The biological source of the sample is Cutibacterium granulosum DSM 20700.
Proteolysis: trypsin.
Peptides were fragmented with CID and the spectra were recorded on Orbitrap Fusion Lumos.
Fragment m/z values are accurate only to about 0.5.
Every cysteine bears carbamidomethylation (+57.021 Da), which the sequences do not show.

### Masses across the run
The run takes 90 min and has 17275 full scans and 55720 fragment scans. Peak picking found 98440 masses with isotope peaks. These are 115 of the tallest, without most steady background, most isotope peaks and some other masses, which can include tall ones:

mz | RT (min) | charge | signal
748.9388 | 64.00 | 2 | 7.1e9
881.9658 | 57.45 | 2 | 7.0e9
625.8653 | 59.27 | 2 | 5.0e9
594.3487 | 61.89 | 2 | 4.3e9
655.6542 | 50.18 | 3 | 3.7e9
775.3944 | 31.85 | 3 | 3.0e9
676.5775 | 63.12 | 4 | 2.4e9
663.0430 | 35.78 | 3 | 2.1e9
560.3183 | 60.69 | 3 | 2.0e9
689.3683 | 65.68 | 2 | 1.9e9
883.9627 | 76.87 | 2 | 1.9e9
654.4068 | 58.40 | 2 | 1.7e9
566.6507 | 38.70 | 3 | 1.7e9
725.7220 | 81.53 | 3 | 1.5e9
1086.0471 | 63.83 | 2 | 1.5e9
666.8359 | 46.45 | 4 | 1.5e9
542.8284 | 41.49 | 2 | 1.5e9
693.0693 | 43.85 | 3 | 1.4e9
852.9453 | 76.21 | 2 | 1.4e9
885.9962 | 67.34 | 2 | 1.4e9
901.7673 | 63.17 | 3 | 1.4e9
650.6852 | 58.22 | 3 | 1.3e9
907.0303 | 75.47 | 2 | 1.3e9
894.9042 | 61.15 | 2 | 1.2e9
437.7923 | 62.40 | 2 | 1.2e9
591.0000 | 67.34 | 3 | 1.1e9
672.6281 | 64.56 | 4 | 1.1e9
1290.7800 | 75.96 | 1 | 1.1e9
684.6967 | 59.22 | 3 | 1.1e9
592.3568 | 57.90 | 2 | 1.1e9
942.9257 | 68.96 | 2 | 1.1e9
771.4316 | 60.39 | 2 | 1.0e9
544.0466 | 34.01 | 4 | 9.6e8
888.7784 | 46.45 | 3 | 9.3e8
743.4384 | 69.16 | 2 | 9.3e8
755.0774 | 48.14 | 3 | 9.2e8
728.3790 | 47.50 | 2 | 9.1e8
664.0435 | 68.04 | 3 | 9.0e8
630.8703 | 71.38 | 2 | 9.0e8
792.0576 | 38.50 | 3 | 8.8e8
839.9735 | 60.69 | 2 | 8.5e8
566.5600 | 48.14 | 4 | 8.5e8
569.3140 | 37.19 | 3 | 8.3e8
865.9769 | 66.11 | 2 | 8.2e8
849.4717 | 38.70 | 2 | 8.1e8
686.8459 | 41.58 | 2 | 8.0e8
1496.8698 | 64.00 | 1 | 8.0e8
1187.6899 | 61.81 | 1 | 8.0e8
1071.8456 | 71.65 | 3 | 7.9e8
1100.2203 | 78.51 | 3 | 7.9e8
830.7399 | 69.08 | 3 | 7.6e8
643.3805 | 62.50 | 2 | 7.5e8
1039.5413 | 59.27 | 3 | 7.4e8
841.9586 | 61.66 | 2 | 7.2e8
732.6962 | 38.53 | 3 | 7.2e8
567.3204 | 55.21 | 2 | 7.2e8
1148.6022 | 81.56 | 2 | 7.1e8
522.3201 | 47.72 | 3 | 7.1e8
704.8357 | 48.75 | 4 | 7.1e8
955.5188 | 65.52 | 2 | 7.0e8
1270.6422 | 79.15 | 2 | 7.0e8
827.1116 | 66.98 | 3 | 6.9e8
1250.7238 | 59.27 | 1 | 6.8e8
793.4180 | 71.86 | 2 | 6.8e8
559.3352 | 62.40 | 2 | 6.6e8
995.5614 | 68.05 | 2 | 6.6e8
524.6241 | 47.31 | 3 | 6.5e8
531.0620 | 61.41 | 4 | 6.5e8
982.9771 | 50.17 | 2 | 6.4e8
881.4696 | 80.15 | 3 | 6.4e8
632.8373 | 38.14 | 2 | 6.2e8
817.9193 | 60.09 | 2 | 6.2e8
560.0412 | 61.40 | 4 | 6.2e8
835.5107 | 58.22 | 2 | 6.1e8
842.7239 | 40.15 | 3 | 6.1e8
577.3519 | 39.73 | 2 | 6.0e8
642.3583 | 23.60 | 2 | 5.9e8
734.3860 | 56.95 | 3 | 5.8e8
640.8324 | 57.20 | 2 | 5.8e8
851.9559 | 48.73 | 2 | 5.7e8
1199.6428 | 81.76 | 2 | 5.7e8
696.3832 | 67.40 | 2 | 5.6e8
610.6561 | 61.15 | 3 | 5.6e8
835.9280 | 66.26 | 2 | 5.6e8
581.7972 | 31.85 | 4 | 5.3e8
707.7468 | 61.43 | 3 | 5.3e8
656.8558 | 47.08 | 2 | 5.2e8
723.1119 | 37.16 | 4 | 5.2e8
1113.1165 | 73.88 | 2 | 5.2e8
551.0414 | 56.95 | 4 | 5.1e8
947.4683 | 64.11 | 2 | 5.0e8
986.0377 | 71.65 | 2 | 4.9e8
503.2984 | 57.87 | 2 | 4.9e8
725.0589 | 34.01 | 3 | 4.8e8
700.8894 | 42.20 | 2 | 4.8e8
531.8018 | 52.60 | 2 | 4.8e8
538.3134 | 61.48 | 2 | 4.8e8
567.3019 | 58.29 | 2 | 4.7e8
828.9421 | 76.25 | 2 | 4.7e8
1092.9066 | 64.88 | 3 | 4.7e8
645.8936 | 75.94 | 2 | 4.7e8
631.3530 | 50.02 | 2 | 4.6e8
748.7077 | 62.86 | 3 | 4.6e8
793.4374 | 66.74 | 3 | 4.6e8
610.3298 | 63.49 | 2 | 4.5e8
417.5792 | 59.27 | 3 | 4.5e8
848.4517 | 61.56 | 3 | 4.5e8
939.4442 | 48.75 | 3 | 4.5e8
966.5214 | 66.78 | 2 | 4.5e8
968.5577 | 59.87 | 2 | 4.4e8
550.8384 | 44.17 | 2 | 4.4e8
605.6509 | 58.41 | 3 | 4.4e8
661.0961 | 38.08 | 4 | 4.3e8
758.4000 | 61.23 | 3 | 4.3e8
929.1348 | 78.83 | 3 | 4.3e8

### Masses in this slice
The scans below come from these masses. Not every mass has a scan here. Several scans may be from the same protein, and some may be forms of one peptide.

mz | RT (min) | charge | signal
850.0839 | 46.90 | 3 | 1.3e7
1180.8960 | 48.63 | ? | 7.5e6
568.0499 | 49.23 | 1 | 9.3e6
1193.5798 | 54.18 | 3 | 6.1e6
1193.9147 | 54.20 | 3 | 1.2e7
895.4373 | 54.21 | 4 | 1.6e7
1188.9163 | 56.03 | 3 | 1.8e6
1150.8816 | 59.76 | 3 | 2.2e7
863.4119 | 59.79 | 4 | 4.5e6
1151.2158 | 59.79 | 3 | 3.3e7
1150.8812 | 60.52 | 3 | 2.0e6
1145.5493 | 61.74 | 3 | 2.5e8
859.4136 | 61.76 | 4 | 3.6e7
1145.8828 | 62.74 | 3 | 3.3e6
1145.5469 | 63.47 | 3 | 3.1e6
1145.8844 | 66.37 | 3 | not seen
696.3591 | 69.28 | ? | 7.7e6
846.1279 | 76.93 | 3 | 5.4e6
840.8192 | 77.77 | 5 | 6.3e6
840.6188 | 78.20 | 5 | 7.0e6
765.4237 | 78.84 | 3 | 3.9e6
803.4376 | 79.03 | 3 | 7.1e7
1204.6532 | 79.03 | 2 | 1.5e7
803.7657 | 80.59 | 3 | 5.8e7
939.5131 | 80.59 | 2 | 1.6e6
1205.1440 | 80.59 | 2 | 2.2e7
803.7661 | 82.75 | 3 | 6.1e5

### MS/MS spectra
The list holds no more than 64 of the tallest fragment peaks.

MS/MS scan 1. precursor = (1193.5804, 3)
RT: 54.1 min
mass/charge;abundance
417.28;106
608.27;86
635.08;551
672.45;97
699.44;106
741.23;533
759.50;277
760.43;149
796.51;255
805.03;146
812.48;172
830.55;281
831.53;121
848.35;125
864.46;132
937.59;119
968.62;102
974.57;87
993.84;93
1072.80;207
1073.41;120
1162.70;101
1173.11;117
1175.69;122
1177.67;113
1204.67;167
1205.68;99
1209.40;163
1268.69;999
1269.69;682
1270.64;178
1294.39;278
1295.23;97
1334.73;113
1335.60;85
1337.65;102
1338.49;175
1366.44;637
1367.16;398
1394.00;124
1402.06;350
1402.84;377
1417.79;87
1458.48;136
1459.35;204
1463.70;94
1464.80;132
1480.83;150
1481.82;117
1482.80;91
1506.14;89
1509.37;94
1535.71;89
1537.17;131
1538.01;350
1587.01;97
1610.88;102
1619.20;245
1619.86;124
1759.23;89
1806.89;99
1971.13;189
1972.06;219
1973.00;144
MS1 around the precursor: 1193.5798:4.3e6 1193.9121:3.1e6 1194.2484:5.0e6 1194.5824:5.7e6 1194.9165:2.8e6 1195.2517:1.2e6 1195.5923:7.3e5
Identified fragments:
- y5, 608.27
- y8 +GQA, 864.46
- y12, 1268.69
- y12^2, 635.08
- y14 +PD, 1480.83
- y14^2, 741.23
- y15^2 +Q, 805.03
- y18^2 +DIV, 968.62
- y20^2 +AH, 1072.80
- y23^2 +SAD, 1209.40
- y25^2 +GI, 1294.39
- y26^2 +S, 1337.65
- y27^2 +G, 1366.44
- y28^2 +A, 1402.06
- y29^2 +L, 1458.48
- y31^2 +GT, 1537.17
- y32^2 +Y, 1619.20
- b13, 1162.70
- b21, 1971.13
- b25^2, 1204.67
- y14-NH3, 1463.70
- b8-H2O, 759.50
- b9-H2O, 830.55
- b11-H2O, 974.57
- b16-H2O, 1417.79
- b8-H2O iso1, 760.43
- b9-H2O iso1, 831.53
- y12 iso1, 1269.69
- y14 iso1, 1481.82
- b21 iso1, 1972.06
Best match: GATIYGTLAGSGISADAHDIVQPDPSGYGQASAM(+15.99)RK - 0.90
Protein: 3-oxoacyl-ACP synthase (L860_07715, A0A9X5LSS4)

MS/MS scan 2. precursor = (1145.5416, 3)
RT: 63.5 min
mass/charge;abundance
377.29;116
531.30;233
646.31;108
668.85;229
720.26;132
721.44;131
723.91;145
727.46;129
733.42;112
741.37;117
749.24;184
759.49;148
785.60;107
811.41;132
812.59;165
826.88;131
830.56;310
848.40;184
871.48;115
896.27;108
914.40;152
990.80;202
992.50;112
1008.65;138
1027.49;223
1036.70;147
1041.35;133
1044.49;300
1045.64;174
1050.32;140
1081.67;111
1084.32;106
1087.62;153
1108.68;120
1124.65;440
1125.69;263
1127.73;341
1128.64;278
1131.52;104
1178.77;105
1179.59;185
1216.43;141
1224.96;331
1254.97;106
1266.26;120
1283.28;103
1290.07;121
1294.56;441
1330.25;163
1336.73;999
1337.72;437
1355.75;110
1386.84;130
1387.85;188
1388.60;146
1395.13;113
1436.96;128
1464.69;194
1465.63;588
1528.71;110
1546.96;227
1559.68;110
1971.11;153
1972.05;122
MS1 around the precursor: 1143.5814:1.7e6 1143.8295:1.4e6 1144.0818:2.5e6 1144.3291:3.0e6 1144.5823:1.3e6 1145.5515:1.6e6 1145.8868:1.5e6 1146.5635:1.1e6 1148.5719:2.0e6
Relative to scan 1, this peptide measures about 144.12 Da lighter. The peaks in common include that scan's b21. Shifted by that mass, divided by the ion's charge: scan 1's y8 to 720.26 (y7 here), y12 to 1124.65 (y11 here), y14 to 1336.73 (y13 here), y14^2 to 668.85 (y13^2 here), y18^2 to 896.27 (y17^2 here).
Identified fragments:
- y3 +AMR, 377.29
- y7, 720.26
- y10 +SGY, 1027.49
- y11 +P, 1124.65
- y13 +PD, 1336.73
- y13^2, 668.85
- y14 +Q, 1464.69
- y17^2 +DIV, 896.27
- y26^2, 1294.56
- y29^2 +TLA, 1436.96
- y30^2 +G, 1465.63
- y31^2 +Y, 1546.96
- b9, 848.40
- b11 +GS, 992.50
- b21, 1971.11
- b22^2 +Q, 1050.32
- b29^2, 1386.84
- b8-H2O, 759.49
- b9-H2O, 830.56
- b7-H2O or y6-NH3, 646.31
- y11 iso1, 1125.69
- y13 iso1, 1337.72
- b21 iso1, 1972.05
Best match: GATIYGTLAGSGISADAHDIVQPDPSGYGQASAMR - 0.90
Protein: 3-oxoacyl-ACP synthase (L860_07715, A0A9X5LSS4)

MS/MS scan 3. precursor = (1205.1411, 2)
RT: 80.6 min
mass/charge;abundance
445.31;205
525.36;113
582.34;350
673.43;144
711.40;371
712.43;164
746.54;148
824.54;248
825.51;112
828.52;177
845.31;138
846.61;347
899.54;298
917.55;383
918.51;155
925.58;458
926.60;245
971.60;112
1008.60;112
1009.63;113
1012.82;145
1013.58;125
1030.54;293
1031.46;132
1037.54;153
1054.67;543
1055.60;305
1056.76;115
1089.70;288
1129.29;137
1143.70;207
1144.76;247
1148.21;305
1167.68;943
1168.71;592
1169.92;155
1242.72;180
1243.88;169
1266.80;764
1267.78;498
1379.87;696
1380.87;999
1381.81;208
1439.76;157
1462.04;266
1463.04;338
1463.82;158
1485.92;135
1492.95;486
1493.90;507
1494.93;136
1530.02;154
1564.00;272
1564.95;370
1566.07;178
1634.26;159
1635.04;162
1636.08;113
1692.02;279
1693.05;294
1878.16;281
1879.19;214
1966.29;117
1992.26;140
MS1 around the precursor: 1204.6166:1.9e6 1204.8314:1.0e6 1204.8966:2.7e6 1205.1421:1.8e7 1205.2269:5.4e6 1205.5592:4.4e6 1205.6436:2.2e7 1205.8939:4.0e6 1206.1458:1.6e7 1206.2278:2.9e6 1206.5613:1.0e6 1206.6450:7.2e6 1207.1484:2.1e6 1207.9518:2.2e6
Identified fragments:
- y4, 445.31
- y5 +H, 582.34
- y6 +E, 711.40
- y7 +L, 824.54
- y8 +T, 925.58
- y9 +E, 1054.67
- y10 +L, 1167.68
- y11 +V, 1266.80
- y12 +L, 1379.87
- y13 +I, 1492.95
- y14 +A, 1564.00
- y15 +A, 1635.04
- y16 +G, 1692.02
- y18 +GE, 1878.16
- b10, 917.55
- b11 +I, 1030.54
- b12 +L, 1143.70
- b13 +V, 1242.72
- y9-NH3, 1037.54
- b9-H2O, 828.52
- b10-H2O, 899.54
- y16^2 or b9, 846.61
- y6 iso1, 712.43
- y7 iso1, 825.51
- b10 iso1, 918.51
- y8 iso1, 926.60
- b11 iso1, 1031.46
- y9 iso1, 1055.60
- y10 iso1, 1168.71
- b13 iso1, 1243.88
- y11 iso1, 1267.78
- y13 iso1, 1493.90
- y15 iso1, 1636.08
- y16 iso1, 1693.05
- y18 iso1, 1879.19
Best match: N(+0.98)GFVLGEGAAILVLETLEHAQAR - 0.30
Protein: 3-oxoacyl-ACP synthase (L860_07715, A0A9X5LSS4), if the peptide is right

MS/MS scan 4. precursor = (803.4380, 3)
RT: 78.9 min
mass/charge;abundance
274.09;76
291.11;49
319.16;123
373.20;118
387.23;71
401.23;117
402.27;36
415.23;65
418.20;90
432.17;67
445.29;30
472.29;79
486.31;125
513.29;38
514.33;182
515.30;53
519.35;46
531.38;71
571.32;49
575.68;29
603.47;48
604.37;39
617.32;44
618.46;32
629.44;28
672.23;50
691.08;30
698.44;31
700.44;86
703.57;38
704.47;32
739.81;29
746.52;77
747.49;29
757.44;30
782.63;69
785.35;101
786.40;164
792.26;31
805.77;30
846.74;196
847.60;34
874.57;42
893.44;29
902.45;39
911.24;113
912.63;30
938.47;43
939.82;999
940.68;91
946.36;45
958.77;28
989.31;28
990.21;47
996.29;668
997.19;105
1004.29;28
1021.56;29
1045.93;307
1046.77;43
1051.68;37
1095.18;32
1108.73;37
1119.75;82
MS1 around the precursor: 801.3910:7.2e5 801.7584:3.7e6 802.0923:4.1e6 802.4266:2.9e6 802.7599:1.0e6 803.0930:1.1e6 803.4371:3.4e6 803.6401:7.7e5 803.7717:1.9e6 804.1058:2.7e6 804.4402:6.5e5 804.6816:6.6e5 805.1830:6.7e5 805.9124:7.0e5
Identified fragments:
- y4, 445.29
- y14^2, 782.63
- y16^2 +GA, 846.74
- y17^2 +E, 911.24
- y18^2 +G, 939.82
- y19^2 +L, 996.29
- y20^2 +V, 1045.93
- b3 +NGF, 319.16
- b4 +V, 418.20
- b5 +L, 531.38
- b4-NH3, 401.23
- b5-H2O, 513.29
- b5-NH3, 514.33
- b6-NH3, 571.32
- b7-NH3, 700.44
- a3, 291.11
- b4-NH3 iso1, 402.27
Best match: NGFVLGEGAAILVLETLEHAQAR - 0.90
Protein: 3-oxoacyl-ACP synthase (L860_07715, A0A9X5LSS4)

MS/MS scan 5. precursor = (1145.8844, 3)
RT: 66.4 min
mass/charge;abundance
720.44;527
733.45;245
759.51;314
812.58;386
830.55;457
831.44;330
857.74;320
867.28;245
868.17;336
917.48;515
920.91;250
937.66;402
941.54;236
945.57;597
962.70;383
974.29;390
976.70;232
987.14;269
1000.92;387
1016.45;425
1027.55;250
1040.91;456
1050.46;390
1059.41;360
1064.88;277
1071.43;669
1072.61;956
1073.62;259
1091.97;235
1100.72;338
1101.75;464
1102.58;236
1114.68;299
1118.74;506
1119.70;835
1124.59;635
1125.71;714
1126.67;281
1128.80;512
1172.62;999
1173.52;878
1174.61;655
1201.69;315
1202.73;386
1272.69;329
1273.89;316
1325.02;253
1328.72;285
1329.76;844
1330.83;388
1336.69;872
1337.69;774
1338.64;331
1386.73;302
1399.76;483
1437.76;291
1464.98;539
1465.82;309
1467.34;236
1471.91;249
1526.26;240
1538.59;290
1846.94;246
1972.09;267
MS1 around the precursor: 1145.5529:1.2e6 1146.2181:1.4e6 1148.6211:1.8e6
Identified fragments:
- y7, 720.44
- y10 +SGY, 1027.55
- y11 +P, 1124.59
- y13 +PD, 1336.69
- y14^2 +Q(+0.98), 733.45
- y19^2, 1000.92
- y28^2, 1386.73
- b22^2, 1050.46
- y31-H2O^2 or y31-NH3^2, 1538.59
- y13 iso1, 1337.69
Best match: GATIYGTLAGSGISADAHDIVQ(+0.98)PDPSGYGQASAMR - 0.35
Protein: 3-oxoacyl-ACP synthase (L860_07715, A0A9X5LSS4), if the peptide is right

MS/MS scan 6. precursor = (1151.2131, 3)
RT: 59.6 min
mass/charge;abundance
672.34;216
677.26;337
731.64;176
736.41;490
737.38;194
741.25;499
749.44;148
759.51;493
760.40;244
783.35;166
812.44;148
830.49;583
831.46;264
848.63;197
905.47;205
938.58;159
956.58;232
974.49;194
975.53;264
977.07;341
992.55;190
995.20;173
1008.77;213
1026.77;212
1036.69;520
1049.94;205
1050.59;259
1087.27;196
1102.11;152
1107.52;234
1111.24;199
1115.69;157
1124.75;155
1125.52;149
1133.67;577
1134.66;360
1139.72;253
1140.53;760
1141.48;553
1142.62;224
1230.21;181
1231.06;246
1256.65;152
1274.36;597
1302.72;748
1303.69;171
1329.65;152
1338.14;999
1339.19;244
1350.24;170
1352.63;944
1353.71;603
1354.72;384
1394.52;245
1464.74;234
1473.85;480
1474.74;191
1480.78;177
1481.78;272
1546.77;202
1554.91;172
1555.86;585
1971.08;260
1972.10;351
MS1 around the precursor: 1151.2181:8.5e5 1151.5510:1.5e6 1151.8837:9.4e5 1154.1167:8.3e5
Against scan 2, this peptide measures about 17.01 Da heavier. The peaks in common include scan 2's b9, b11, b21 and b22^2. Moved by the same mass, divided by the ion's charge: scan 2's y14 to 1481.78, y26^2 to 1302.72, y30^2 to 1473.85.
Identified fragments:
- y7, 736.41
- y9 +GY, 956.58
- y11 +PS, 1140.53
- y13 +PD, 1352.63
- y14 +Q(+0.98), 1481.78
- y21^2, 1102.11
- y25^2, 1274.36
- y26^2 +G, 1302.72
- y27^2 +A, 1338.14
- y28^2 +L, 1394.52
- y30^2 +GT, 1473.85
- b9, 848.63
- b11 +GS, 992.55
- b21, 1971.08
- b22^2 +Q(+0.98), 1050.59
- b8-H2O, 759.51
- b9-H2O, 830.49
- b11-H2O, 974.49
- a8, 749.44
- b21-H2O^2 or y30-H2O^3, 977.07
- y30-H2O^2 or y14-NH3, 1464.74
- y7 iso1, 737.38
- b8-H2O iso1, 760.40
- b9-H2O iso1, 831.46
- y11 iso1, 1141.48
- y13 iso1, 1353.71
- b21 iso1, 1972.10
Best match: GATIYGTLAGSGISADAHDIVQ(+0.98)PDPSGYGQASAM(+15.99)R - 0.70; or GATIYGTLAGSGISADAHDIVQPDPSGYGQ(+0.98)ASAM(+15.99)R - 0.10
Too few site-determining ions to place the modification firmly.
Protein: 3-oxoacyl-ACP synthase (L860_07715, A0A9X5LSS4), if the peptide is right

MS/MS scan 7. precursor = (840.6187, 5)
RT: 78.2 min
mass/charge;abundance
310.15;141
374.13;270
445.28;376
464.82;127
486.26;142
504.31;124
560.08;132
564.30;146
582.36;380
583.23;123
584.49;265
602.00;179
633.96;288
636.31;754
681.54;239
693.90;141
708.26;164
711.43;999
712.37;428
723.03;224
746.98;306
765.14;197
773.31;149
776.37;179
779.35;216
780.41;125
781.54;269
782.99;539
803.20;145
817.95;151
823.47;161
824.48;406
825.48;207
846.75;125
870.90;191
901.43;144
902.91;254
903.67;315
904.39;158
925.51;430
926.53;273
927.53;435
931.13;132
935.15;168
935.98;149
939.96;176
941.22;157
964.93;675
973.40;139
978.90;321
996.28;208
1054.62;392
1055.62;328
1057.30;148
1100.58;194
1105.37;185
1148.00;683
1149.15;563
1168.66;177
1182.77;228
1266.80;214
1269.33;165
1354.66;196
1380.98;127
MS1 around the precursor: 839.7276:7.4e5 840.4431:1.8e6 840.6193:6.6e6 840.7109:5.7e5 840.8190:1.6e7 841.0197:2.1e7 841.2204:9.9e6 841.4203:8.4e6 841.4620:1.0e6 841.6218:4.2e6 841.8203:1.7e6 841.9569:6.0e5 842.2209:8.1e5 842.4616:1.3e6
Relative to scan 4, the neutral mass is about 1790.76 Da heavier. Shared peaks include that scan's y4, y16^2 and y19^2.
Identified fragments:
- y3 +QAR, 374.13
- y4 +A, 445.28
- y5 +H, 582.36
- y6 +E, 711.43
- y7 +L, 824.48
- y8 +T, 925.51
- y9 +E, 1054.62
- y10^2 +L, 584.49
- y11 +V, 1266.80
- y11^2, 633.96
- y16^2, 846.75
- y19^2 +LGE, 996.28
- y22^2 +GFV, 1148.00
- y26^3, 927.53
- b6, 708.26
- b7 +A, 779.35
- b19^2, 1105.37
- b27^3, 978.90
- y5-H2O, 564.30
- b14^2 or y15^2, 817.95
- y5 iso1, 583.23
- y6 iso1, 712.37
- b7 iso1, 780.41
- y7 iso1, 825.48
- y8 iso1, 926.53
- y9 iso1, 1055.62
Best match: NDDPEHASRPWDVDRN(+0.98)GFVLGEGAAILVLETLEHAQAR - 0.80
Protein: 3-oxoacyl-ACP synthase (L860_07715, A0A9X5LSS4), if the peptide is right

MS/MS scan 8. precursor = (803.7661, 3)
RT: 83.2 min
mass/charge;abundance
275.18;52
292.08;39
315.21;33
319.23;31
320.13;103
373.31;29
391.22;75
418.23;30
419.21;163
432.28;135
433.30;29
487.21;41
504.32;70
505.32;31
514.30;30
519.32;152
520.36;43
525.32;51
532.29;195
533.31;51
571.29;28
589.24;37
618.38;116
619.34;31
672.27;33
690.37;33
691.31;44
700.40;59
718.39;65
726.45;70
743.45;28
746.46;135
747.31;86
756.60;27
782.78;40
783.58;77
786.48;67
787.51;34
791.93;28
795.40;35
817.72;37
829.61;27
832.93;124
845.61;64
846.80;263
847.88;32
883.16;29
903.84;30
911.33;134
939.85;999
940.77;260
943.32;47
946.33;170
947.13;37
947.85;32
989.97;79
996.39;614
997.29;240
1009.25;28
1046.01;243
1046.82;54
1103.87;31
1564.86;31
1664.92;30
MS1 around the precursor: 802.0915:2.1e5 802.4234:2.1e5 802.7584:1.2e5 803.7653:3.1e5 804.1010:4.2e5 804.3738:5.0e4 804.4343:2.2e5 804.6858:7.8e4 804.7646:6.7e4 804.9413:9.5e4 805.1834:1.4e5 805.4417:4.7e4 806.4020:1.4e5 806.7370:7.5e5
Identified fragments:
- y16^2, 846.80
- y17^2 +E, 911.33
- y18^2 +G, 939.85
- y19^2 +L, 996.39
- y20^2 +V, 1046.01
- y21^3 +F, 746.46
- b3 +N(+0.98)GF, 320.13
- b4 +V, 419.21
- b5 +L, 532.29
- b6 +G, 589.24
- b7 +E, 718.39
- b5-H2O, 514.30
- b6-H2O, 571.29
- b7-H2O, 700.40
- a4, 391.22
- a5, 504.32
- b5 iso1, 533.31
Best match: N(+0.98)GFVLGEGAAILVLETLEHAQAR - 0.35; or NGFVLGEGAAILVLETLEHAQ(+0.98)AR - 0.05
Too few site-determining ions to place the modification firmly.
Protein: 3-oxoacyl-ACP synthase (L860_07715, A0A9X5LSS4), if the peptide is right

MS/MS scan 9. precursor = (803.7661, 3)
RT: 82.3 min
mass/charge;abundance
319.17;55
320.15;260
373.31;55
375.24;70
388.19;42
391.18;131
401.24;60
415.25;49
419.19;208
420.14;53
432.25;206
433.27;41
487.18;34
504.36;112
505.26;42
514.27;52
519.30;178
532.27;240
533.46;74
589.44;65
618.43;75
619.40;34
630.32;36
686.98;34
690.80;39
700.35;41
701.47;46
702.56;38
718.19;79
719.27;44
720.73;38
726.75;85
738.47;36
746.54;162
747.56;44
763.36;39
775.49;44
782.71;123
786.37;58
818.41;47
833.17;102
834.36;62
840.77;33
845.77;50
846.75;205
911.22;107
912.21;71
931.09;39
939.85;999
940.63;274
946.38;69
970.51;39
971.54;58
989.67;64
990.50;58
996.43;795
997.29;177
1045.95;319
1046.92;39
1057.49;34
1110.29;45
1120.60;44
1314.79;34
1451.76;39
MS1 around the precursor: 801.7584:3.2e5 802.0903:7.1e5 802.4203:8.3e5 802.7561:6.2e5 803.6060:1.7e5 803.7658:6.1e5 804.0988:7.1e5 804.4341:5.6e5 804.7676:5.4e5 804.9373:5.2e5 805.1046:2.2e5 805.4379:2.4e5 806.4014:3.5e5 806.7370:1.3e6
Compared with scan 4, the neutral mass is about 0.98 Da heavier. Shared peaks include that scan's y14^2, y16^2, y17^2, y18^2, y19^2 and y20^2.
Identified fragments:
- y14^2, 782.71
- y16^2 +GA, 846.75
- y17^2 +E, 911.22
- y18^2 +G, 939.85
- y19^2 +L, 996.43
- y20^2 +V, 1045.95
- y21^3 +F, 746.54
- b3 +N(+0.98)GF, 320.15
- b4 +V, 419.19
- b5 +L, 532.27
- b6 +G, 589.44
- b8 +EG, 775.49
- b4-H2O, 401.24
- b5-H2O, 514.27
- b7-H2O, 700.35
- a4, 391.18
- a5, 504.36
- b4 iso1, 420.14
- b5 iso1, 533.46
Best match: N(+0.98)GFVLGEGAAILVLETLEHAQAR - 0.65; or NGFVLGEGAAILVLETLEHAQ(+0.98)AR - 0.10
Too few site-determining ions to place the modification firmly.
Protein: 3-oxoacyl-ACP synthase (L860_07715, A0A9X5LSS4), if the peptide is right

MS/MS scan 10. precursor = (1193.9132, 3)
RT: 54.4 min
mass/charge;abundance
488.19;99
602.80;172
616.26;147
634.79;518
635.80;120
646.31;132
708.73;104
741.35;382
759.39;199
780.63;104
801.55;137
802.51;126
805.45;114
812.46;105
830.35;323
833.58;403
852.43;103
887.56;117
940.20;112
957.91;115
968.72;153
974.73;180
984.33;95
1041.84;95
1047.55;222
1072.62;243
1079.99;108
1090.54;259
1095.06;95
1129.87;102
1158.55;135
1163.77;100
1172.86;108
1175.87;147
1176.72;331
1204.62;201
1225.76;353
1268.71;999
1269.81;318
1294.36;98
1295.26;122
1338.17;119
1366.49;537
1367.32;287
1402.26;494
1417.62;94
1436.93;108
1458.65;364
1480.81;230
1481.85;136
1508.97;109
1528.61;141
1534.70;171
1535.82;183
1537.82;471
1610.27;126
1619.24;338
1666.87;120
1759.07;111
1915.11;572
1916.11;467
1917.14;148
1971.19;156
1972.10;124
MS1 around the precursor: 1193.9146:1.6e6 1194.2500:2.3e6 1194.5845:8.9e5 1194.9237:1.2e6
Against scan 1, the neutral mass is about 1.00 Da heavier. Shared peaks include that scan's y12^2, y14, y14^2, y15^2, y27^2, y28^2, y29^2 and y32^2.
Identified fragments:
- y12, 1268.71
- y12^2, 634.79
- y14 +PD, 1480.81
- y14^2, 741.35
- y15^2 +Q(+0.98), 805.45
- y26^2, 1338.17
- y27^2 +G, 1366.49
- y28^2 +A, 1402.26
- y29^2 +L, 1458.65
- y31^2 +GT, 1537.82
- y32^2 +Y, 1619.24
- y32^3, 1079.99
- y32-H2O^2, 1610.27
- y33-H2O^2, 1666.87
- b5-H2O, 488.19
- b8-H2O, 759.39
- b9-H2O, 830.35
- b10-H2O, 887.56
- b16-H2O, 1417.62
- b7-H2O or y18^3, 646.31
- y12 iso1, 1269.81
- y14 iso1, 1481.85
Best match: GATIYGTLAGSGISADAHDIVQ(+0.98)PDPSGYGQASAM(+15.99)RK - 0.70; or GATIYGTLAGSGISADAHDIVQPDPSGYGQ(+0.98)ASAM(+15.99)RK - 0.20
Protein: 3-oxoacyl-ACP synthase (L860_07715, A0A9X5LSS4)

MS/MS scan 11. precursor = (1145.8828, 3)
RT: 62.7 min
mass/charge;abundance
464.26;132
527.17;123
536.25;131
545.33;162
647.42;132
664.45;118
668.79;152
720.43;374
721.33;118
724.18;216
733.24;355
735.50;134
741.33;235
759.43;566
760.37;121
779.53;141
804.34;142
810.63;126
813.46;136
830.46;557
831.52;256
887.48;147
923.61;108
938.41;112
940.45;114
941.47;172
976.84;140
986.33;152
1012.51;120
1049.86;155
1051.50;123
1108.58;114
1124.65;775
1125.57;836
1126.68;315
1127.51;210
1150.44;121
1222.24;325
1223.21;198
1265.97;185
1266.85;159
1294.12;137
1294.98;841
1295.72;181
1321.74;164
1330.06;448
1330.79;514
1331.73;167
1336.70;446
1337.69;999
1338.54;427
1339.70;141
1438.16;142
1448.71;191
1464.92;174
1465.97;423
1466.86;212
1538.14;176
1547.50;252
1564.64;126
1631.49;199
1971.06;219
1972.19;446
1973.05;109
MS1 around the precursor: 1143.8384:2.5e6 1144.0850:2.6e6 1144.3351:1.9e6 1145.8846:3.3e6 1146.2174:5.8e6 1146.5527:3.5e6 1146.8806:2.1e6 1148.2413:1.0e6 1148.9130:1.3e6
Against scan 2, this peptide measures about 1.02 Da heavier. The peaks in common include scan 2's b21, y7, y11, y13, y26^2 and y30^2.
Identified fragments:
- y4, 464.26
- y7 +GQA, 720.43
- y9 +GY, 940.45
- y11 +PS, 1124.65
- y13 +PD, 1336.70
- y25^2, 1265.97
- y26^2 +G, 1294.98
- y27^2 +A, 1330.06
- y30^2 +GTL, 1465.97
- y31^2 +Y, 1547.50
- b7, 664.45
- b21, 1971.06
- b21^2, 986.33
- b34^2, 1631.49
- y14-NH3, 1448.71
- b6-H2O, 545.33
- b9-H2O, 830.46
- b18-H2O^2, 813.46
- y27^3 or b10-H2O, 887.48
- y7 iso1, 721.33
- b9-H2O iso1, 831.52
Best match: GATIYGTLAGSGISADAHDIVQ(+0.98)PDPSGYGQASAMR - 0.70; or GATIYGTLAGSGISADAHDIVQPDPSGYGQASAMR picked at isotope +1 - 0.05; or GATIYGTLAGSGISADAHDIVQPDPSGYGQ(+0.98)ASAMR - 0.05
Protein: 3-oxoacyl-ACP synthase (L860_07715, A0A9X5LSS4), if the peptide is right

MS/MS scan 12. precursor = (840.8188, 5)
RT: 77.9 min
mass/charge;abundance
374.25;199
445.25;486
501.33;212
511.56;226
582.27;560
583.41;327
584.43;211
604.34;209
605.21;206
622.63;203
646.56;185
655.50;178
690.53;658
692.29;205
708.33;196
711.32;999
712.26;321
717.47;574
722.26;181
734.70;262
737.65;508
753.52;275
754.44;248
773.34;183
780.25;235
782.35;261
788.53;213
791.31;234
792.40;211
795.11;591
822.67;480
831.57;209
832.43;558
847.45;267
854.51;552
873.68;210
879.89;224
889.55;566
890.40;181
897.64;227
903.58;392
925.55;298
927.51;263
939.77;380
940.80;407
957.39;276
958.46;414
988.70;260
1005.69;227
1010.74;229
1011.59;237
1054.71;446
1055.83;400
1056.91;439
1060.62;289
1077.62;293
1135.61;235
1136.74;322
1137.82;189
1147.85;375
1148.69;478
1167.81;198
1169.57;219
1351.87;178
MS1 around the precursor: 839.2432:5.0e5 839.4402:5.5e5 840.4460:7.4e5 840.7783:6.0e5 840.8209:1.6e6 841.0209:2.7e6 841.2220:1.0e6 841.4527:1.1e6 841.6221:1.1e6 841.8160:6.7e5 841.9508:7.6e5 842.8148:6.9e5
Identified fragments:
- y3 +QAR, 374.25
- y4 +A, 445.25
- y5 +H, 582.27
- y6 +E, 711.32
- y8 +TL, 925.55
- y9 +E, 1054.71
- y12^2 +LVL, 690.53
- y22^2, 1147.85
- y26^3, 927.51
- b6, 708.33
- b26^3, 940.80
- y6 iso1, 712.26
Best match: NDDPEHASRPWDVDRN(+0.98)GFVLGEGAAILVLETLEHAQAR picked at isotope +1 - 0.65; or N(+0.98)DDPEHASRPWDVDRNGFVLGEGAAILVLETLEHAQAR picked at isotope +1 - 0.10; or N(+0.98)DDPEHASRPWDVDRN(+0.98)GFVLGEGAAILVLETLEHAQAR - 0.10
A deamidated peptide is hard to tell from a heavier isotope of the unmodified one.
Protein: 3-oxoacyl-ACP synthase (L860_07715, A0A9X5LSS4)

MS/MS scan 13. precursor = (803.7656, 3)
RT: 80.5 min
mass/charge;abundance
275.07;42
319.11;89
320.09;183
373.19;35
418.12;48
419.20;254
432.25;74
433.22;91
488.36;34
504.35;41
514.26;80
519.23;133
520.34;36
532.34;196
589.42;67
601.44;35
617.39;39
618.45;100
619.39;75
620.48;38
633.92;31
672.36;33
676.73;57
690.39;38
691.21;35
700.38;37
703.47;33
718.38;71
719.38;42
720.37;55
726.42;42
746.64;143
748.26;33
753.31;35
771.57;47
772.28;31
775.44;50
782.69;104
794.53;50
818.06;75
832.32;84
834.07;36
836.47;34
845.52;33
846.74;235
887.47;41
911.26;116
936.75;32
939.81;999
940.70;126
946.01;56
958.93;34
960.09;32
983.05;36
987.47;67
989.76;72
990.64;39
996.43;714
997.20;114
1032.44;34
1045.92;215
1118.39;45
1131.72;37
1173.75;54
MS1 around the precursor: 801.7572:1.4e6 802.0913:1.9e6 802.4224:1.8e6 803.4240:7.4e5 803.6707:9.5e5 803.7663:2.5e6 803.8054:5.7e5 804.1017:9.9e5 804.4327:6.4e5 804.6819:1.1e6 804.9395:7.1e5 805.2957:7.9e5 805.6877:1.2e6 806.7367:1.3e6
Against scan 4, this peptide measures about 0.98 Da heavier. The peaks in common include that scan's y14^2, y16^2, y17^2, y18^2, y19^2 and y20^2.
Identified fragments:
- y11^2, 633.92
- y14^2 +AIL, 782.69
- y15^2 +A, 818.06
- y16^2 +G, 846.74
- y17^2 +E, 911.26
- y18^2 +G, 939.81
- y19^2 +L, 996.43
- y20^2 +V, 1045.92
- b3 +N(+0.98)GF, 320.09
- b4 +V, 419.20
- b5 +L, 532.34
- b6 +G, 589.42
- b7 +E, 718.38
- b8 +G, 775.44
- b19^2, 983.05
- b5-H2O, 514.26
- b7-H2O, 700.38
- b7 iso1, 719.38
Best match: N(+0.98)GFVLGEGAAILVLETLEHAQAR - 0.95
Protein: 3-oxoacyl-ACP synthase (L860_07715, A0A9X5LSS4)

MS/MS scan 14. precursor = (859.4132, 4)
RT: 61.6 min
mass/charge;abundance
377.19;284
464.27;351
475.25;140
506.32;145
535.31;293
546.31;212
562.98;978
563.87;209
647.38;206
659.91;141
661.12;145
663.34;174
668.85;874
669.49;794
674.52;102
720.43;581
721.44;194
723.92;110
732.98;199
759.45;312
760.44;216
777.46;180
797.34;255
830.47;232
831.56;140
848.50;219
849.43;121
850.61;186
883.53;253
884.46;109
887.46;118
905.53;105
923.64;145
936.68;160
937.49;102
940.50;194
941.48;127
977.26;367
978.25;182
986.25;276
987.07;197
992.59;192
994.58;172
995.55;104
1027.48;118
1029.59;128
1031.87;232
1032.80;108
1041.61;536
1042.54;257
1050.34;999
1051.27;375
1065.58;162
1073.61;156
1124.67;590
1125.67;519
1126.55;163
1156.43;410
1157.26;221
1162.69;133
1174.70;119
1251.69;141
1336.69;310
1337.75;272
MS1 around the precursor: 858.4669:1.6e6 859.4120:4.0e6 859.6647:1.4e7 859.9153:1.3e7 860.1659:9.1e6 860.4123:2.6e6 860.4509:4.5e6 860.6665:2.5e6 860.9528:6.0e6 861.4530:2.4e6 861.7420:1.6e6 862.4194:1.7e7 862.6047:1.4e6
Same neutral mass as scan 2, in a different charge state, but 2 min earlier. Shared peaks include scan 2's b11, b22^2, y3, y7, y10, y11, y13 and y13^2.
Identified fragments:
- y3 +AMR, 377.19
- y4 +S, 464.27
- y5 +A, 535.31
- y6 +Q, 663.34
- y7 +G, 720.43
- y8 +Y, 883.53
- y9 +G, 940.50
- y10 +S, 1027.48
- y11 +P, 1124.67
- y11^2, 562.98
- y13 +PD, 1336.69
- y13^2, 668.85
- y14^2 +Q, 732.98
- b5, 506.32
- b8 +GTL, 777.46
- b9 +A, 848.50
- b10 +G, 905.53
- b11 +S, 992.59
- b13 +GI, 1162.69
- b20^2, 936.68
- b21^2 +V, 986.25
- b22^2 +Q, 1050.34
- b24^2 +PD, 1156.43
- b8-H2O, 759.45
- b9-H2O, 830.47
- b10-H2O or y17-H2O^2, 887.46
- y30^3 or b21-H2O^2, 977.26
- y7 iso1, 721.44
- b9-H2O iso1, 831.56
- b9 iso1, 849.43
- y8 iso1, 884.46
- y9 iso1, 941.48
- y11 iso1, 1125.67
- y13 iso1, 1337.75
Best match: GATIYGTLAGSGISADAHDIVQPDPSGYGQASAMR - 0.99
Protein: 3-oxoacyl-ACP synthase (L860_07715, A0A9X5LSS4)

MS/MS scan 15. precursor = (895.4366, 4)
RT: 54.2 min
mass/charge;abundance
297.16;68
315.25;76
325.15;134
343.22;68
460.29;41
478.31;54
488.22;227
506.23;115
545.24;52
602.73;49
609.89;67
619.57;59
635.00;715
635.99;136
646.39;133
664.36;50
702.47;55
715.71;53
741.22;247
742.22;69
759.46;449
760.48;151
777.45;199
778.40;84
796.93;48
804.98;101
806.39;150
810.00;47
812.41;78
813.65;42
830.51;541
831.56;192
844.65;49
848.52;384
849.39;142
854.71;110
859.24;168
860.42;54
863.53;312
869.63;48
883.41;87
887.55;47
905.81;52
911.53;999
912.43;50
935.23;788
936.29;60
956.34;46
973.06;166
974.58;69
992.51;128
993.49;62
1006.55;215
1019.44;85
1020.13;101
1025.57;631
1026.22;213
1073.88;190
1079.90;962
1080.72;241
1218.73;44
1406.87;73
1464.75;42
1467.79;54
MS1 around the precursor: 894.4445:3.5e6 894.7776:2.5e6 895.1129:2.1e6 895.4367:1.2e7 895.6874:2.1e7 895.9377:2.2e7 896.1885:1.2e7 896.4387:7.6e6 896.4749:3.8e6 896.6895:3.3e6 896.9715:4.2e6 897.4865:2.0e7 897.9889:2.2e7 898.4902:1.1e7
Same neutral mass as scan 1, at another charge and at about the same time. Shared peaks include that scan's y12^2, y14^2 and y15^2.
Identified fragments:
- y12^2, 635.00
- y14^2 +PD, 741.22
- y15^2 +Q, 804.98
- y16^2 +V, 854.71
- y23^3, 806.39
- y25^3 +GI, 863.53
- y28^3 +AGS, 935.23
- y30^3 +TL, 1006.55
- y31^3 +G, 1025.57
- y32^3 +Y, 1079.90
- b4, 343.22
- b5 +Y, 506.23
- b7 +GT, 664.36
- b8 +L, 777.45
- b9 +A, 848.52
- b11 +GS, 992.51
- b4-H2O, 325.15
- b5-H2O, 488.22
- b6-H2O, 545.24
- b8-H2O, 759.46
- b9-H2O, 830.51
- b10-H2O, 887.55
- b11-H2O, 974.58
- a4, 315.25
- a5, 478.31
- b7-H2O or y18^3, 646.39
- b8-H2O iso1, 760.48
- b8 iso1, 778.40
- b9-H2O iso1, 831.56
- b9 iso1, 849.39
- b11 iso1, 993.49
Best match: GATIYGTLAGSGISADAHDIVQPDPSGYGQASAM(+15.99)RK - 0.90
Protein: 3-oxoacyl-ACP synthase (L860_07715, A0A9X5LSS4)

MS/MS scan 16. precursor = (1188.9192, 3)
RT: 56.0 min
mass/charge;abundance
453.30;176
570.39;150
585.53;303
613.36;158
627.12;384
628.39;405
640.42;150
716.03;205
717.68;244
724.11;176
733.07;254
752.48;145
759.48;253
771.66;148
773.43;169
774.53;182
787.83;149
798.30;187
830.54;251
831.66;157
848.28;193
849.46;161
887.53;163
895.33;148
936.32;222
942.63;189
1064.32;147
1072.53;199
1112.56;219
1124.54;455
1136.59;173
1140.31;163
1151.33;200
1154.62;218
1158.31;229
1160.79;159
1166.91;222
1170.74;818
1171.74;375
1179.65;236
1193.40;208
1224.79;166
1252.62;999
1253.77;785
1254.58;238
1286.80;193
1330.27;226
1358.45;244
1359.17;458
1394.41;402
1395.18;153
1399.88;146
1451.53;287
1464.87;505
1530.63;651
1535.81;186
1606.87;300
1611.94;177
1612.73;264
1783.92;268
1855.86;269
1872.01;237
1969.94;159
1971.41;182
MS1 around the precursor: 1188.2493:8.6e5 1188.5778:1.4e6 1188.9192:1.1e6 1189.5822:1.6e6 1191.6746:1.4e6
Identified fragments:
- y12, 1252.62
- y12^2, 627.12
- y14 +PD, 1464.87
- y14^2, 733.07
- y22^2, 1158.31
- y25^2 +GIS, 1286.80
- y26^2 +S, 1330.27
- y28^2 +AG, 1394.41
- y33^3, 1112.56
- b20, 1872.01
- b30^2, 1451.53
- b32^2 +AS, 1530.63
- y7-H2O, 773.43
- y7-NH3, 774.53
- b8-H2O, 759.48
- b9-H2O or y8-H2O, 830.54
- y8 or b9, 848.28
- b10-H2O or y26^3, 887.53
- y12 iso1, 1253.77
Best match: GATIYGTLAGSGISADAHDIVQ(+0.98)PDPSGYGQASAMRK picked at isotope +1 - 0.30; or GATIYGTLAGSGISADAHDIVQPDPSGYGQASAMRK picked at isotope +2 - 0.30; or GATIYGTLAGSGISADAHDIVQPDPSGYGQ(+0.98)ASAMRK picked at isotope +1 - 0.10
A deamidated peptide is hard to tell from a heavier isotope of the unmodified one.
Protein: 3-oxoacyl-ACP synthase (L860_07715, A0A9X5LSS4), if the peptide is right

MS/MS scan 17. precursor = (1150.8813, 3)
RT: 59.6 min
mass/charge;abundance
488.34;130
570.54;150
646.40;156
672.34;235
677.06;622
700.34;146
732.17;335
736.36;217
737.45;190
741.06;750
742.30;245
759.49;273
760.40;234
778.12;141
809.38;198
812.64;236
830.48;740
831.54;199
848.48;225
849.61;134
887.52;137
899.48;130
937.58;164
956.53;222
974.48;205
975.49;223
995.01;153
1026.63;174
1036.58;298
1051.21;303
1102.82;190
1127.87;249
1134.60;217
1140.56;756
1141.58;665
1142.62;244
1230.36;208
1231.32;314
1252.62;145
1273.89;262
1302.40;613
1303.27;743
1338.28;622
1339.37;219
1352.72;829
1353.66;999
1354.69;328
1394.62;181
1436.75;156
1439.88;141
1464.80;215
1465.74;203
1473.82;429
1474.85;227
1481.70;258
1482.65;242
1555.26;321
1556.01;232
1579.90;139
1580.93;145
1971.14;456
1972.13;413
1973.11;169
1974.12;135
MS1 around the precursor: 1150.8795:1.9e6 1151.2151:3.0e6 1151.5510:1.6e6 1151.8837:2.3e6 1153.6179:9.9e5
Against scan 14, this peptide measures about 16.00 Da heavier. The peaks in common include that scan's b9. Shifted by that mass: scan 14's y7 to 736.36, y8 to 899.48, y9 to 956.53, y11 to 1140.56, y13 to 1352.72.
Identified fragments:
- y7, 736.36
- y8 +Y, 899.48
- y9 +G, 956.53
- y11 +PS, 1140.56
- y13 +PD, 1352.72
- y13^2, 677.06
- y14^2 +Q, 741.06
- y15 +V, 1579.90
- y24^2, 1230.36
- y25^2 +S, 1273.89
- y26^2 +G, 1302.40
- y28^2 +LA, 1394.62
- b9, 848.48
- b21, 1971.14
- b5-H2O, 488.34
- b7-H2O, 646.40
- b8-H2O, 759.49
- b9-H2O, 830.48
- b10-H2O, 887.52
- b11-H2O, 974.48
- b9-H2O iso1, 831.54
- b9 iso1, 849.61
- y11 iso1, 1141.58
- y15 iso1, 1580.93
- b21 iso1, 1972.13
Best match: GATIYGTLAGSGISADAHDIVQPDPSGYGQASAM(+15.99)R - 0.90
Protein: 3-oxoacyl-ACP synthase (L860_07715, A0A9X5LSS4)

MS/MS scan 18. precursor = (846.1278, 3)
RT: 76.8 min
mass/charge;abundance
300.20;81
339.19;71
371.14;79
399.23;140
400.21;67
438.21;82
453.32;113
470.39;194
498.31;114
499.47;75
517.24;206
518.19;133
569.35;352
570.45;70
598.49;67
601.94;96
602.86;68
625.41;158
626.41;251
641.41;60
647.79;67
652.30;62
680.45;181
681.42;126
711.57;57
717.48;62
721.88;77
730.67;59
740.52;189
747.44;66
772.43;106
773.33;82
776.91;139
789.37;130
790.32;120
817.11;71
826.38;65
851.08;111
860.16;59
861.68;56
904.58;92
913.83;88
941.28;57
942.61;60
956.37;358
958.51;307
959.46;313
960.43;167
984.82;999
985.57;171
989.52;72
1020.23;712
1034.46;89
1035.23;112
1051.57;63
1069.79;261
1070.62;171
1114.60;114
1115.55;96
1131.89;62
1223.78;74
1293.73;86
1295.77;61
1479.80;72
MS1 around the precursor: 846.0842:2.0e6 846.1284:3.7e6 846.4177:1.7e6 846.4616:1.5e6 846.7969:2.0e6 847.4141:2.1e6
Identified fragments:
- y5, 641.41
- y14^2, 776.91
- y18^2, 956.37
- y19^2 +G, 984.82
- y20^2 +A, 1020.23
- y20^3, 680.45
- y21^2 +V, 1069.79
- b3 +ADI, 300.20
- b4 +V, 399.23
- b5 +V, 498.31
- b6 +A, 569.35
- b7 +G, 626.41
- b16^2, 772.43
- b6 iso1, 570.45
Best match: ADIVVAGGTEAVIHPLPLAAFSQ(+0.98)MK - 0.35
Protein: 3-oxoacyl-ACP synthase (L860_07715, A0A9X5LSS4), if the peptide is right

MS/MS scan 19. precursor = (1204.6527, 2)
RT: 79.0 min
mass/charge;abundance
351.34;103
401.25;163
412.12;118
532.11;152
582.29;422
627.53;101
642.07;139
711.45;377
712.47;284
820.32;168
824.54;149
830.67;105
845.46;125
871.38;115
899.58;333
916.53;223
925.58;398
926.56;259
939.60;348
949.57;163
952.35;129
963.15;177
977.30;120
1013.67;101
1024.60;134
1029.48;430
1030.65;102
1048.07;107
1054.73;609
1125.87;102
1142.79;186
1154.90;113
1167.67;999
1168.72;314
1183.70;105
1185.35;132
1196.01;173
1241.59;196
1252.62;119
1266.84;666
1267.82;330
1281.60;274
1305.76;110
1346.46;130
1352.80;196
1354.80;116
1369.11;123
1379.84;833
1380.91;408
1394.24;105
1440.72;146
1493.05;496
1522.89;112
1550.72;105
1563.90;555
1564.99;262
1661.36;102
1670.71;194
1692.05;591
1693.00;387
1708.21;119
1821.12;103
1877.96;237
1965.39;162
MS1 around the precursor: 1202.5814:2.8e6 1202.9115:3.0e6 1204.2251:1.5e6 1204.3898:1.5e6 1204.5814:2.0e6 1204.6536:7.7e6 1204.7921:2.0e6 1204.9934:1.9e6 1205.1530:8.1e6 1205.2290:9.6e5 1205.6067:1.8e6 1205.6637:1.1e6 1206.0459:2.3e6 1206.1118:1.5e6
Identified fragments:
- y5, 582.29
- y6 +E, 711.45
- y7 +L, 824.54
- y8 +T, 925.58
- y9 +E, 1054.73
- y10 +L, 1167.67
- y11 +V, 1266.84
- y12 +L, 1379.84
- y13 +I, 1493.05
- y14 +A, 1563.90
- y16 +GA, 1692.05
- y17 +E, 1821.12
- y18 +G, 1877.96
- y18^2, 939.60
- b9, 845.46
- b10 +A, 916.53
- b11 +I, 1029.48
- b12 +L, 1142.79
- b13 +V, 1241.59
- b14 +L, 1354.80
- b4-NH3, 401.25
- b10-NH3, 899.58
- prec-H2O^2, 1196.01
- y8 iso1, 926.56
- b11 iso1, 1030.65
- y10 iso1, 1168.72
- y11 iso1, 1267.82
- y12 iso1, 1380.91
- y14 iso1, 1564.99
- y16 iso1, 1693.00
Best match: NGFVLGEGAAILVLETLEHAQAR - 0.99
Protein: 3-oxoacyl-ACP synthase (L860_07715, A0A9X5LSS4)

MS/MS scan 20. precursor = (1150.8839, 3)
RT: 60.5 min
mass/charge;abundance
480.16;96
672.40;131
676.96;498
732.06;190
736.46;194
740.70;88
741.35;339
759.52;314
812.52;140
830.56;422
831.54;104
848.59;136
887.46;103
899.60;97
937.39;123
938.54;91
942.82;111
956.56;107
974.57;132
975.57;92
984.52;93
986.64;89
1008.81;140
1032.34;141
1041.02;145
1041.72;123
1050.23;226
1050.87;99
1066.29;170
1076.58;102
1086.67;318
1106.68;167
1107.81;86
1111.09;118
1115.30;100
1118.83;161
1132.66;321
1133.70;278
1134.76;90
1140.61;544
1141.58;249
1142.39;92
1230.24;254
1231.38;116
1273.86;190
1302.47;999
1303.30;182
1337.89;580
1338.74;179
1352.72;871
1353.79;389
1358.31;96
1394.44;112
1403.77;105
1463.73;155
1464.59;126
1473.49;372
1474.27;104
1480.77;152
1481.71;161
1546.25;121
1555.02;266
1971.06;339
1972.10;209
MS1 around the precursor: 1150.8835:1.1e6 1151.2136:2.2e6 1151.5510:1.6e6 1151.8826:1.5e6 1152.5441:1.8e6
The same precursor as scan 17. Shared peaks include that scan's y9, y11, y13, y13^2, y24^2, y25^2, y26^2 and y28^2.
Identified fragments:
- y4, 480.16
- y7 +GQA, 736.46
- y8 +Y, 899.60
- y9 +G, 956.56
- y11 +PS, 1140.61
- y13 +PD, 1352.72
- y13^2, 676.96
- y14 +Q, 1480.77
- y19^2, 1008.81
- y20^2 +D, 1066.29
- y24^2, 1230.24
- y25^2 +S, 1273.86
- y26^2 +G, 1302.47
- y27^2 +A, 1337.89
- y28^2 +L, 1394.44
- y30^2 +GT, 1473.49
- y31^2 +Y, 1555.02
- b9, 848.59
- b21, 1971.06
- b22^2 +Q, 1050.23
- b28^2, 1358.31
- y14-NH3, 1463.73
- b8-H2O, 759.52
- b9-H2O, 830.56
- b10-H2O, 887.46
- b11-H2O, 974.57
- b9-H2O iso1, 831.54
- b11-H2O iso1, 975.57
- y11 iso1, 1141.58
- y13 iso1, 1353.79
- y14-NH3 iso1, 1464.59
- y14 iso1, 1481.71
- b21 iso1, 1972.10
Best match: GATIYGTLAGSGISADAHDIVQPDPSGYGQASAM(+15.99)R - 0.90
Protein: 3-oxoacyl-ACP synthase (L860_07715, A0A9X5LSS4)

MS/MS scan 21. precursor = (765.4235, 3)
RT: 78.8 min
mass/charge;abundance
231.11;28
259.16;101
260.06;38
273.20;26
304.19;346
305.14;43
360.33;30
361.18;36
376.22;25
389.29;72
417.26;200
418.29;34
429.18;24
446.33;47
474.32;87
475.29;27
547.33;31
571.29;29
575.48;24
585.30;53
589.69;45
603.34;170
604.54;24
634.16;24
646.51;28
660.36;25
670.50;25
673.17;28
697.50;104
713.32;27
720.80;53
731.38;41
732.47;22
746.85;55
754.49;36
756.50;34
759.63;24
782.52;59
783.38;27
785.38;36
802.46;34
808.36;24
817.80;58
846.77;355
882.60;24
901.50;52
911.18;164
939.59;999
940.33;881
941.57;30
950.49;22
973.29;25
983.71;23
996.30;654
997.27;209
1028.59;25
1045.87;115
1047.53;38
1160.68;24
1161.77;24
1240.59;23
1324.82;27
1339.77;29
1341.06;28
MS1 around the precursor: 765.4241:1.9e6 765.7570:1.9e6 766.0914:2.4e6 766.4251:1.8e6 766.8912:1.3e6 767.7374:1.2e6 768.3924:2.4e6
Relative to scan 19, this peptide measures about 114.04 Da lighter. Shared peaks include scan 19's y18^2. Shifted by that mass: scan 19's b9 to 731.38 (b8 here), b10 to 802.46 (b9 here), b12 to 1028.59 (b11 here).
Identified fragments:
- y14^2, 782.52
- y16^2 +GA, 846.77
- y17^2 +E, 911.18
- y18^2 +G, 939.59
- y19^2 +L, 996.30
- y20^2 +V, 1045.87
- y20^3, 697.50
- b3 +GFV, 304.19
- b4 +L, 417.26
- b5 +G, 474.32
- b6 +E, 603.34
- b7 +G, 660.36
- b8 +A, 731.38
- b9 +A, 802.46
- b11 +IL, 1028.59
- b6-H2O, 585.30
- a4, 389.29
- a5, 446.33
- b4 iso1, 418.29
- b5 iso1, 475.29
- b6 iso1, 604.54
- b8 iso1, 732.47
Best match: GFVLGEGAAILVLETLEHAQAR - 0.90
Protein: 3-oxoacyl-ACP synthase (L860_07715, A0A9X5LSS4)

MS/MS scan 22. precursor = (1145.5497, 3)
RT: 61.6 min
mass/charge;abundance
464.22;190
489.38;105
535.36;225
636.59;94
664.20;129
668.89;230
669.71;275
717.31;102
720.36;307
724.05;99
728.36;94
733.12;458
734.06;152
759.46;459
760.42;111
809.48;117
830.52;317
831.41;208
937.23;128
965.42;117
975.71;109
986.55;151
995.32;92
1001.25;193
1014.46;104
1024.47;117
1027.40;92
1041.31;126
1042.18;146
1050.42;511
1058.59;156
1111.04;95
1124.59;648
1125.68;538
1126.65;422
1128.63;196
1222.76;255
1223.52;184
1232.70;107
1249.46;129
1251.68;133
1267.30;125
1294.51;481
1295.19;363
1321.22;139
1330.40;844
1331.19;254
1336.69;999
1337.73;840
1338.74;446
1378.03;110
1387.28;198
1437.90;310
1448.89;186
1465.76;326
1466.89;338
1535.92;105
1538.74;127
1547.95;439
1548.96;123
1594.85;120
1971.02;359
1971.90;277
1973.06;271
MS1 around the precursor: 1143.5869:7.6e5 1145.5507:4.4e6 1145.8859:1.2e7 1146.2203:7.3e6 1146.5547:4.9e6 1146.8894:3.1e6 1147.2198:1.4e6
The same neutral mass as scan 14, in a different charge state and at about the same time. Shared peaks include that scan's y4, y5, y7, y10, y11, y13, y13^2 and y14^2.
Identified fragments:
- y4, 464.22
- y5 +A, 535.36
- y7 +GQ, 720.36
- y10 +SGY, 1027.40
- y11 +P, 1124.59
- y13 +PD, 1336.69
- y13^2, 668.89
- y14^2 +Q, 733.12
- y18^2, 965.42
- y26^2, 1294.51
- b7, 664.20
- b14, 1249.46
- b21, 1971.02
- b22^2 +Q, 1050.42
- b8-H2O, 759.46
- b9-H2O, 830.52
- b22-H2O^2, 1041.31
- b8-H2O iso1, 760.42
- b9-H2O iso1, 831.41
- y11 iso1, 1125.68
- y13 iso1, 1337.73
- b21 iso1, 1971.90
Best match: GATIYGTLAGSGISADAHDIVQPDPSGYGQASAMR - 0.90
Protein: 3-oxoacyl-ACP synthase (L860_07715, A0A9X5LSS4)

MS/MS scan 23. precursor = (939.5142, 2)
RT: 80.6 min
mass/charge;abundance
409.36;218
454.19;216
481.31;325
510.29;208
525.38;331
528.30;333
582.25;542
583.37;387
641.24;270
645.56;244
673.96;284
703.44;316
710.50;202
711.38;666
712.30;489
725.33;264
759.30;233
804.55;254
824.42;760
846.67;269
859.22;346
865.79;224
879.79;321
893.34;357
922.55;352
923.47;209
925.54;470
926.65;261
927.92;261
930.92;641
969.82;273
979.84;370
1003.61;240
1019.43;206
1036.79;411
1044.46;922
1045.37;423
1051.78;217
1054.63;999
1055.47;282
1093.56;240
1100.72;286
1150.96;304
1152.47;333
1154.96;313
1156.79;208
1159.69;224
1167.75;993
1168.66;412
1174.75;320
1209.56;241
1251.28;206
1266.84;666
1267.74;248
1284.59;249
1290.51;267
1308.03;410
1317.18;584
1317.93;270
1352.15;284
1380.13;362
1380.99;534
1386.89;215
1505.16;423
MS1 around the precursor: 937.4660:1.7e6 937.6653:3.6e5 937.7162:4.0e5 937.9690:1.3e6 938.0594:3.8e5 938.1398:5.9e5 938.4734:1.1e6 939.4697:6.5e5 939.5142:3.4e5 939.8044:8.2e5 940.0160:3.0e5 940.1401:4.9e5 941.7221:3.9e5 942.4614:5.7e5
Relative to scan 19, this peptide measures about 530.28 Da lighter. The peaks in common include scan 19's y5, y7, y8, y9 and y11.
Identified fragments:
- y5, 582.25
- y7 +LE, 824.42
- y8 +T, 925.54
- y9 +E, 1054.63
- y11 +VL, 1266.84
- y16^2, 846.67
- b6-H2O, 481.31
- y6 or b8, 711.38
- y10 or b12, 1167.75
- prec-H2O^2, 930.92
- y8 iso1, 926.65
- y9 iso1, 1055.47
- y11 iso1, 1267.74
Best match: GEGAAILVLETLEHAQAR - 0.99
Protein: 3-oxoacyl-ACP synthase (L860_07715, A0A9X5LSS4)

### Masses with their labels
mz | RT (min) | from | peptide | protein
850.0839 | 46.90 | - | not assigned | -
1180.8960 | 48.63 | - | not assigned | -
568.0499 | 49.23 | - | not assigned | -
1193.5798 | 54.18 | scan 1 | GATIYGTLAGSGISADAHDIVQPDPSGYGQASAM(+15.99)RK | 3-oxoacyl-ACP synthase (A0A9X5LSS4)
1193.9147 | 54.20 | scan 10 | GATIYGTLAGSGISADAHDIVQ(+0.98)PDPSGYGQASAM(+15.99)RK (uncertain) | 3-oxoacyl-ACP synthase (A0A9X5LSS4)
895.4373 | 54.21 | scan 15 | GATIYGTLAGSGISADAHDIVQPDPSGYGQASAM(+15.99)RK | 3-oxoacyl-ACP synthase (A0A9X5LSS4)
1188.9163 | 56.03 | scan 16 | GATIYGTLAGSGISADAHDIVQ(+0.98)PDPSGYGQASAMRK picked at isotope +1 (only a guess) | 3-oxoacyl-ACP synthase (A0A9X5LSS4), if the peptide is right
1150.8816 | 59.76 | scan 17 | GATIYGTLAGSGISADAHDIVQPDPSGYGQASAM(+15.99)R | 3-oxoacyl-ACP synthase (A0A9X5LSS4)
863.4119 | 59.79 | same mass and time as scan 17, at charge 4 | GATIYGTLAGSGISADAHDIVQPDPSGYGQASAM(+15.99)R | 3-oxoacyl-ACP synthase (A0A9X5LSS4)
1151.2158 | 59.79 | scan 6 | GATIYGTLAGSGISADAHDIVQ(+0.98)PDPSGYGQASAM(+15.99)R (uncertain) | 3-oxoacyl-ACP synthase (A0A9X5LSS4), if the peptide is right
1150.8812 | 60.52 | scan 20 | GATIYGTLAGSGISADAHDIVQPDPSGYGQASAM(+15.99)R | 3-oxoacyl-ACP synthase (A0A9X5LSS4)
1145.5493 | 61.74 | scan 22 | GATIYGTLAGSGISADAHDIVQPDPSGYGQASAMR | 3-oxoacyl-ACP synthase (A0A9X5LSS4)
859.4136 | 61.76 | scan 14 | GATIYGTLAGSGISADAHDIVQPDPSGYGQASAMR | 3-oxoacyl-ACP synthase (A0A9X5LSS4)
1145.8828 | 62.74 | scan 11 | GATIYGTLAGSGISADAHDIVQ(+0.98)PDPSGYGQASAMR (uncertain) | 3-oxoacyl-ACP synthase (A0A9X5LSS4), if the peptide is right
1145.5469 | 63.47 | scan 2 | GATIYGTLAGSGISADAHDIVQPDPSGYGQASAMR | 3-oxoacyl-ACP synthase (A0A9X5LSS4)
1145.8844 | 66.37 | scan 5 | GATIYGTLAGSGISADAHDIVQ(+0.98)PDPSGYGQASAMR (only a guess) | 3-oxoacyl-ACP synthase (A0A9X5LSS4), if the peptide is right
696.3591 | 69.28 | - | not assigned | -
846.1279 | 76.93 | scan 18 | ADIVVAGGTEAVIHPLPLAAFSQ(+0.98)MK (only a guess) | 3-oxoacyl-ACP synthase (A0A9X5LSS4), if the peptide is right
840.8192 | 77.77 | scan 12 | NDDPEHASRPWDVDRN(+0.98)GFVLGEGAAILVLETLEHAQAR picked at isotope +1 (uncertain) | 3-oxoacyl-ACP synthase (A0A9X5LSS4)
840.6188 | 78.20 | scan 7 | NDDPEHASRPWDVDRN(+0.98)GFVLGEGAAILVLETLEHAQAR (uncertain) | 3-oxoacyl-ACP synthase (A0A9X5LSS4), if the peptide is right
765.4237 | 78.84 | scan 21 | GFVLGEGAAILVLETLEHAQAR | 3-oxoacyl-ACP synthase (A0A9X5LSS4)
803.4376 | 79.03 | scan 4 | NGFVLGEGAAILVLETLEHAQAR | 3-oxoacyl-ACP synthase (A0A9X5LSS4)
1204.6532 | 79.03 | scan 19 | NGFVLGEGAAILVLETLEHAQAR | 3-oxoacyl-ACP synthase (A0A9X5LSS4)
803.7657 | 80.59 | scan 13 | N(+0.98)GFVLGEGAAILVLETLEHAQAR | 3-oxoacyl-ACP synthase (A0A9X5LSS4)
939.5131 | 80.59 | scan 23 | GEGAAILVLETLEHAQAR | 3-oxoacyl-ACP synthase (A0A9X5LSS4)
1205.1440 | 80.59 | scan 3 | N(+0.98)GFVLGEGAAILVLETLEHAQAR (only a guess) | 3-oxoacyl-ACP synthase (A0A9X5LSS4), if the peptide is right
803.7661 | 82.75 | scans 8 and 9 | N(+0.98)GFVLGEGAAILVLETLEHAQAR (uncertain) | 3-oxoacyl-ACP synthase (A0A9X5LSS4), if the peptide is right

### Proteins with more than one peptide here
- Scans 1, 2, 4, 10, 12, 13, 14, 15, 17, 19, 20, 21, 22 and 23: 6 peptides of 3-oxoacyl-ACP synthase (L860_07715, A0A9X5LSS4). These scans cover residues 220-293 of its 424 residues. Scans 3, 5, 6, 7, 8, 9, 11, 16 and 18 may belong here too.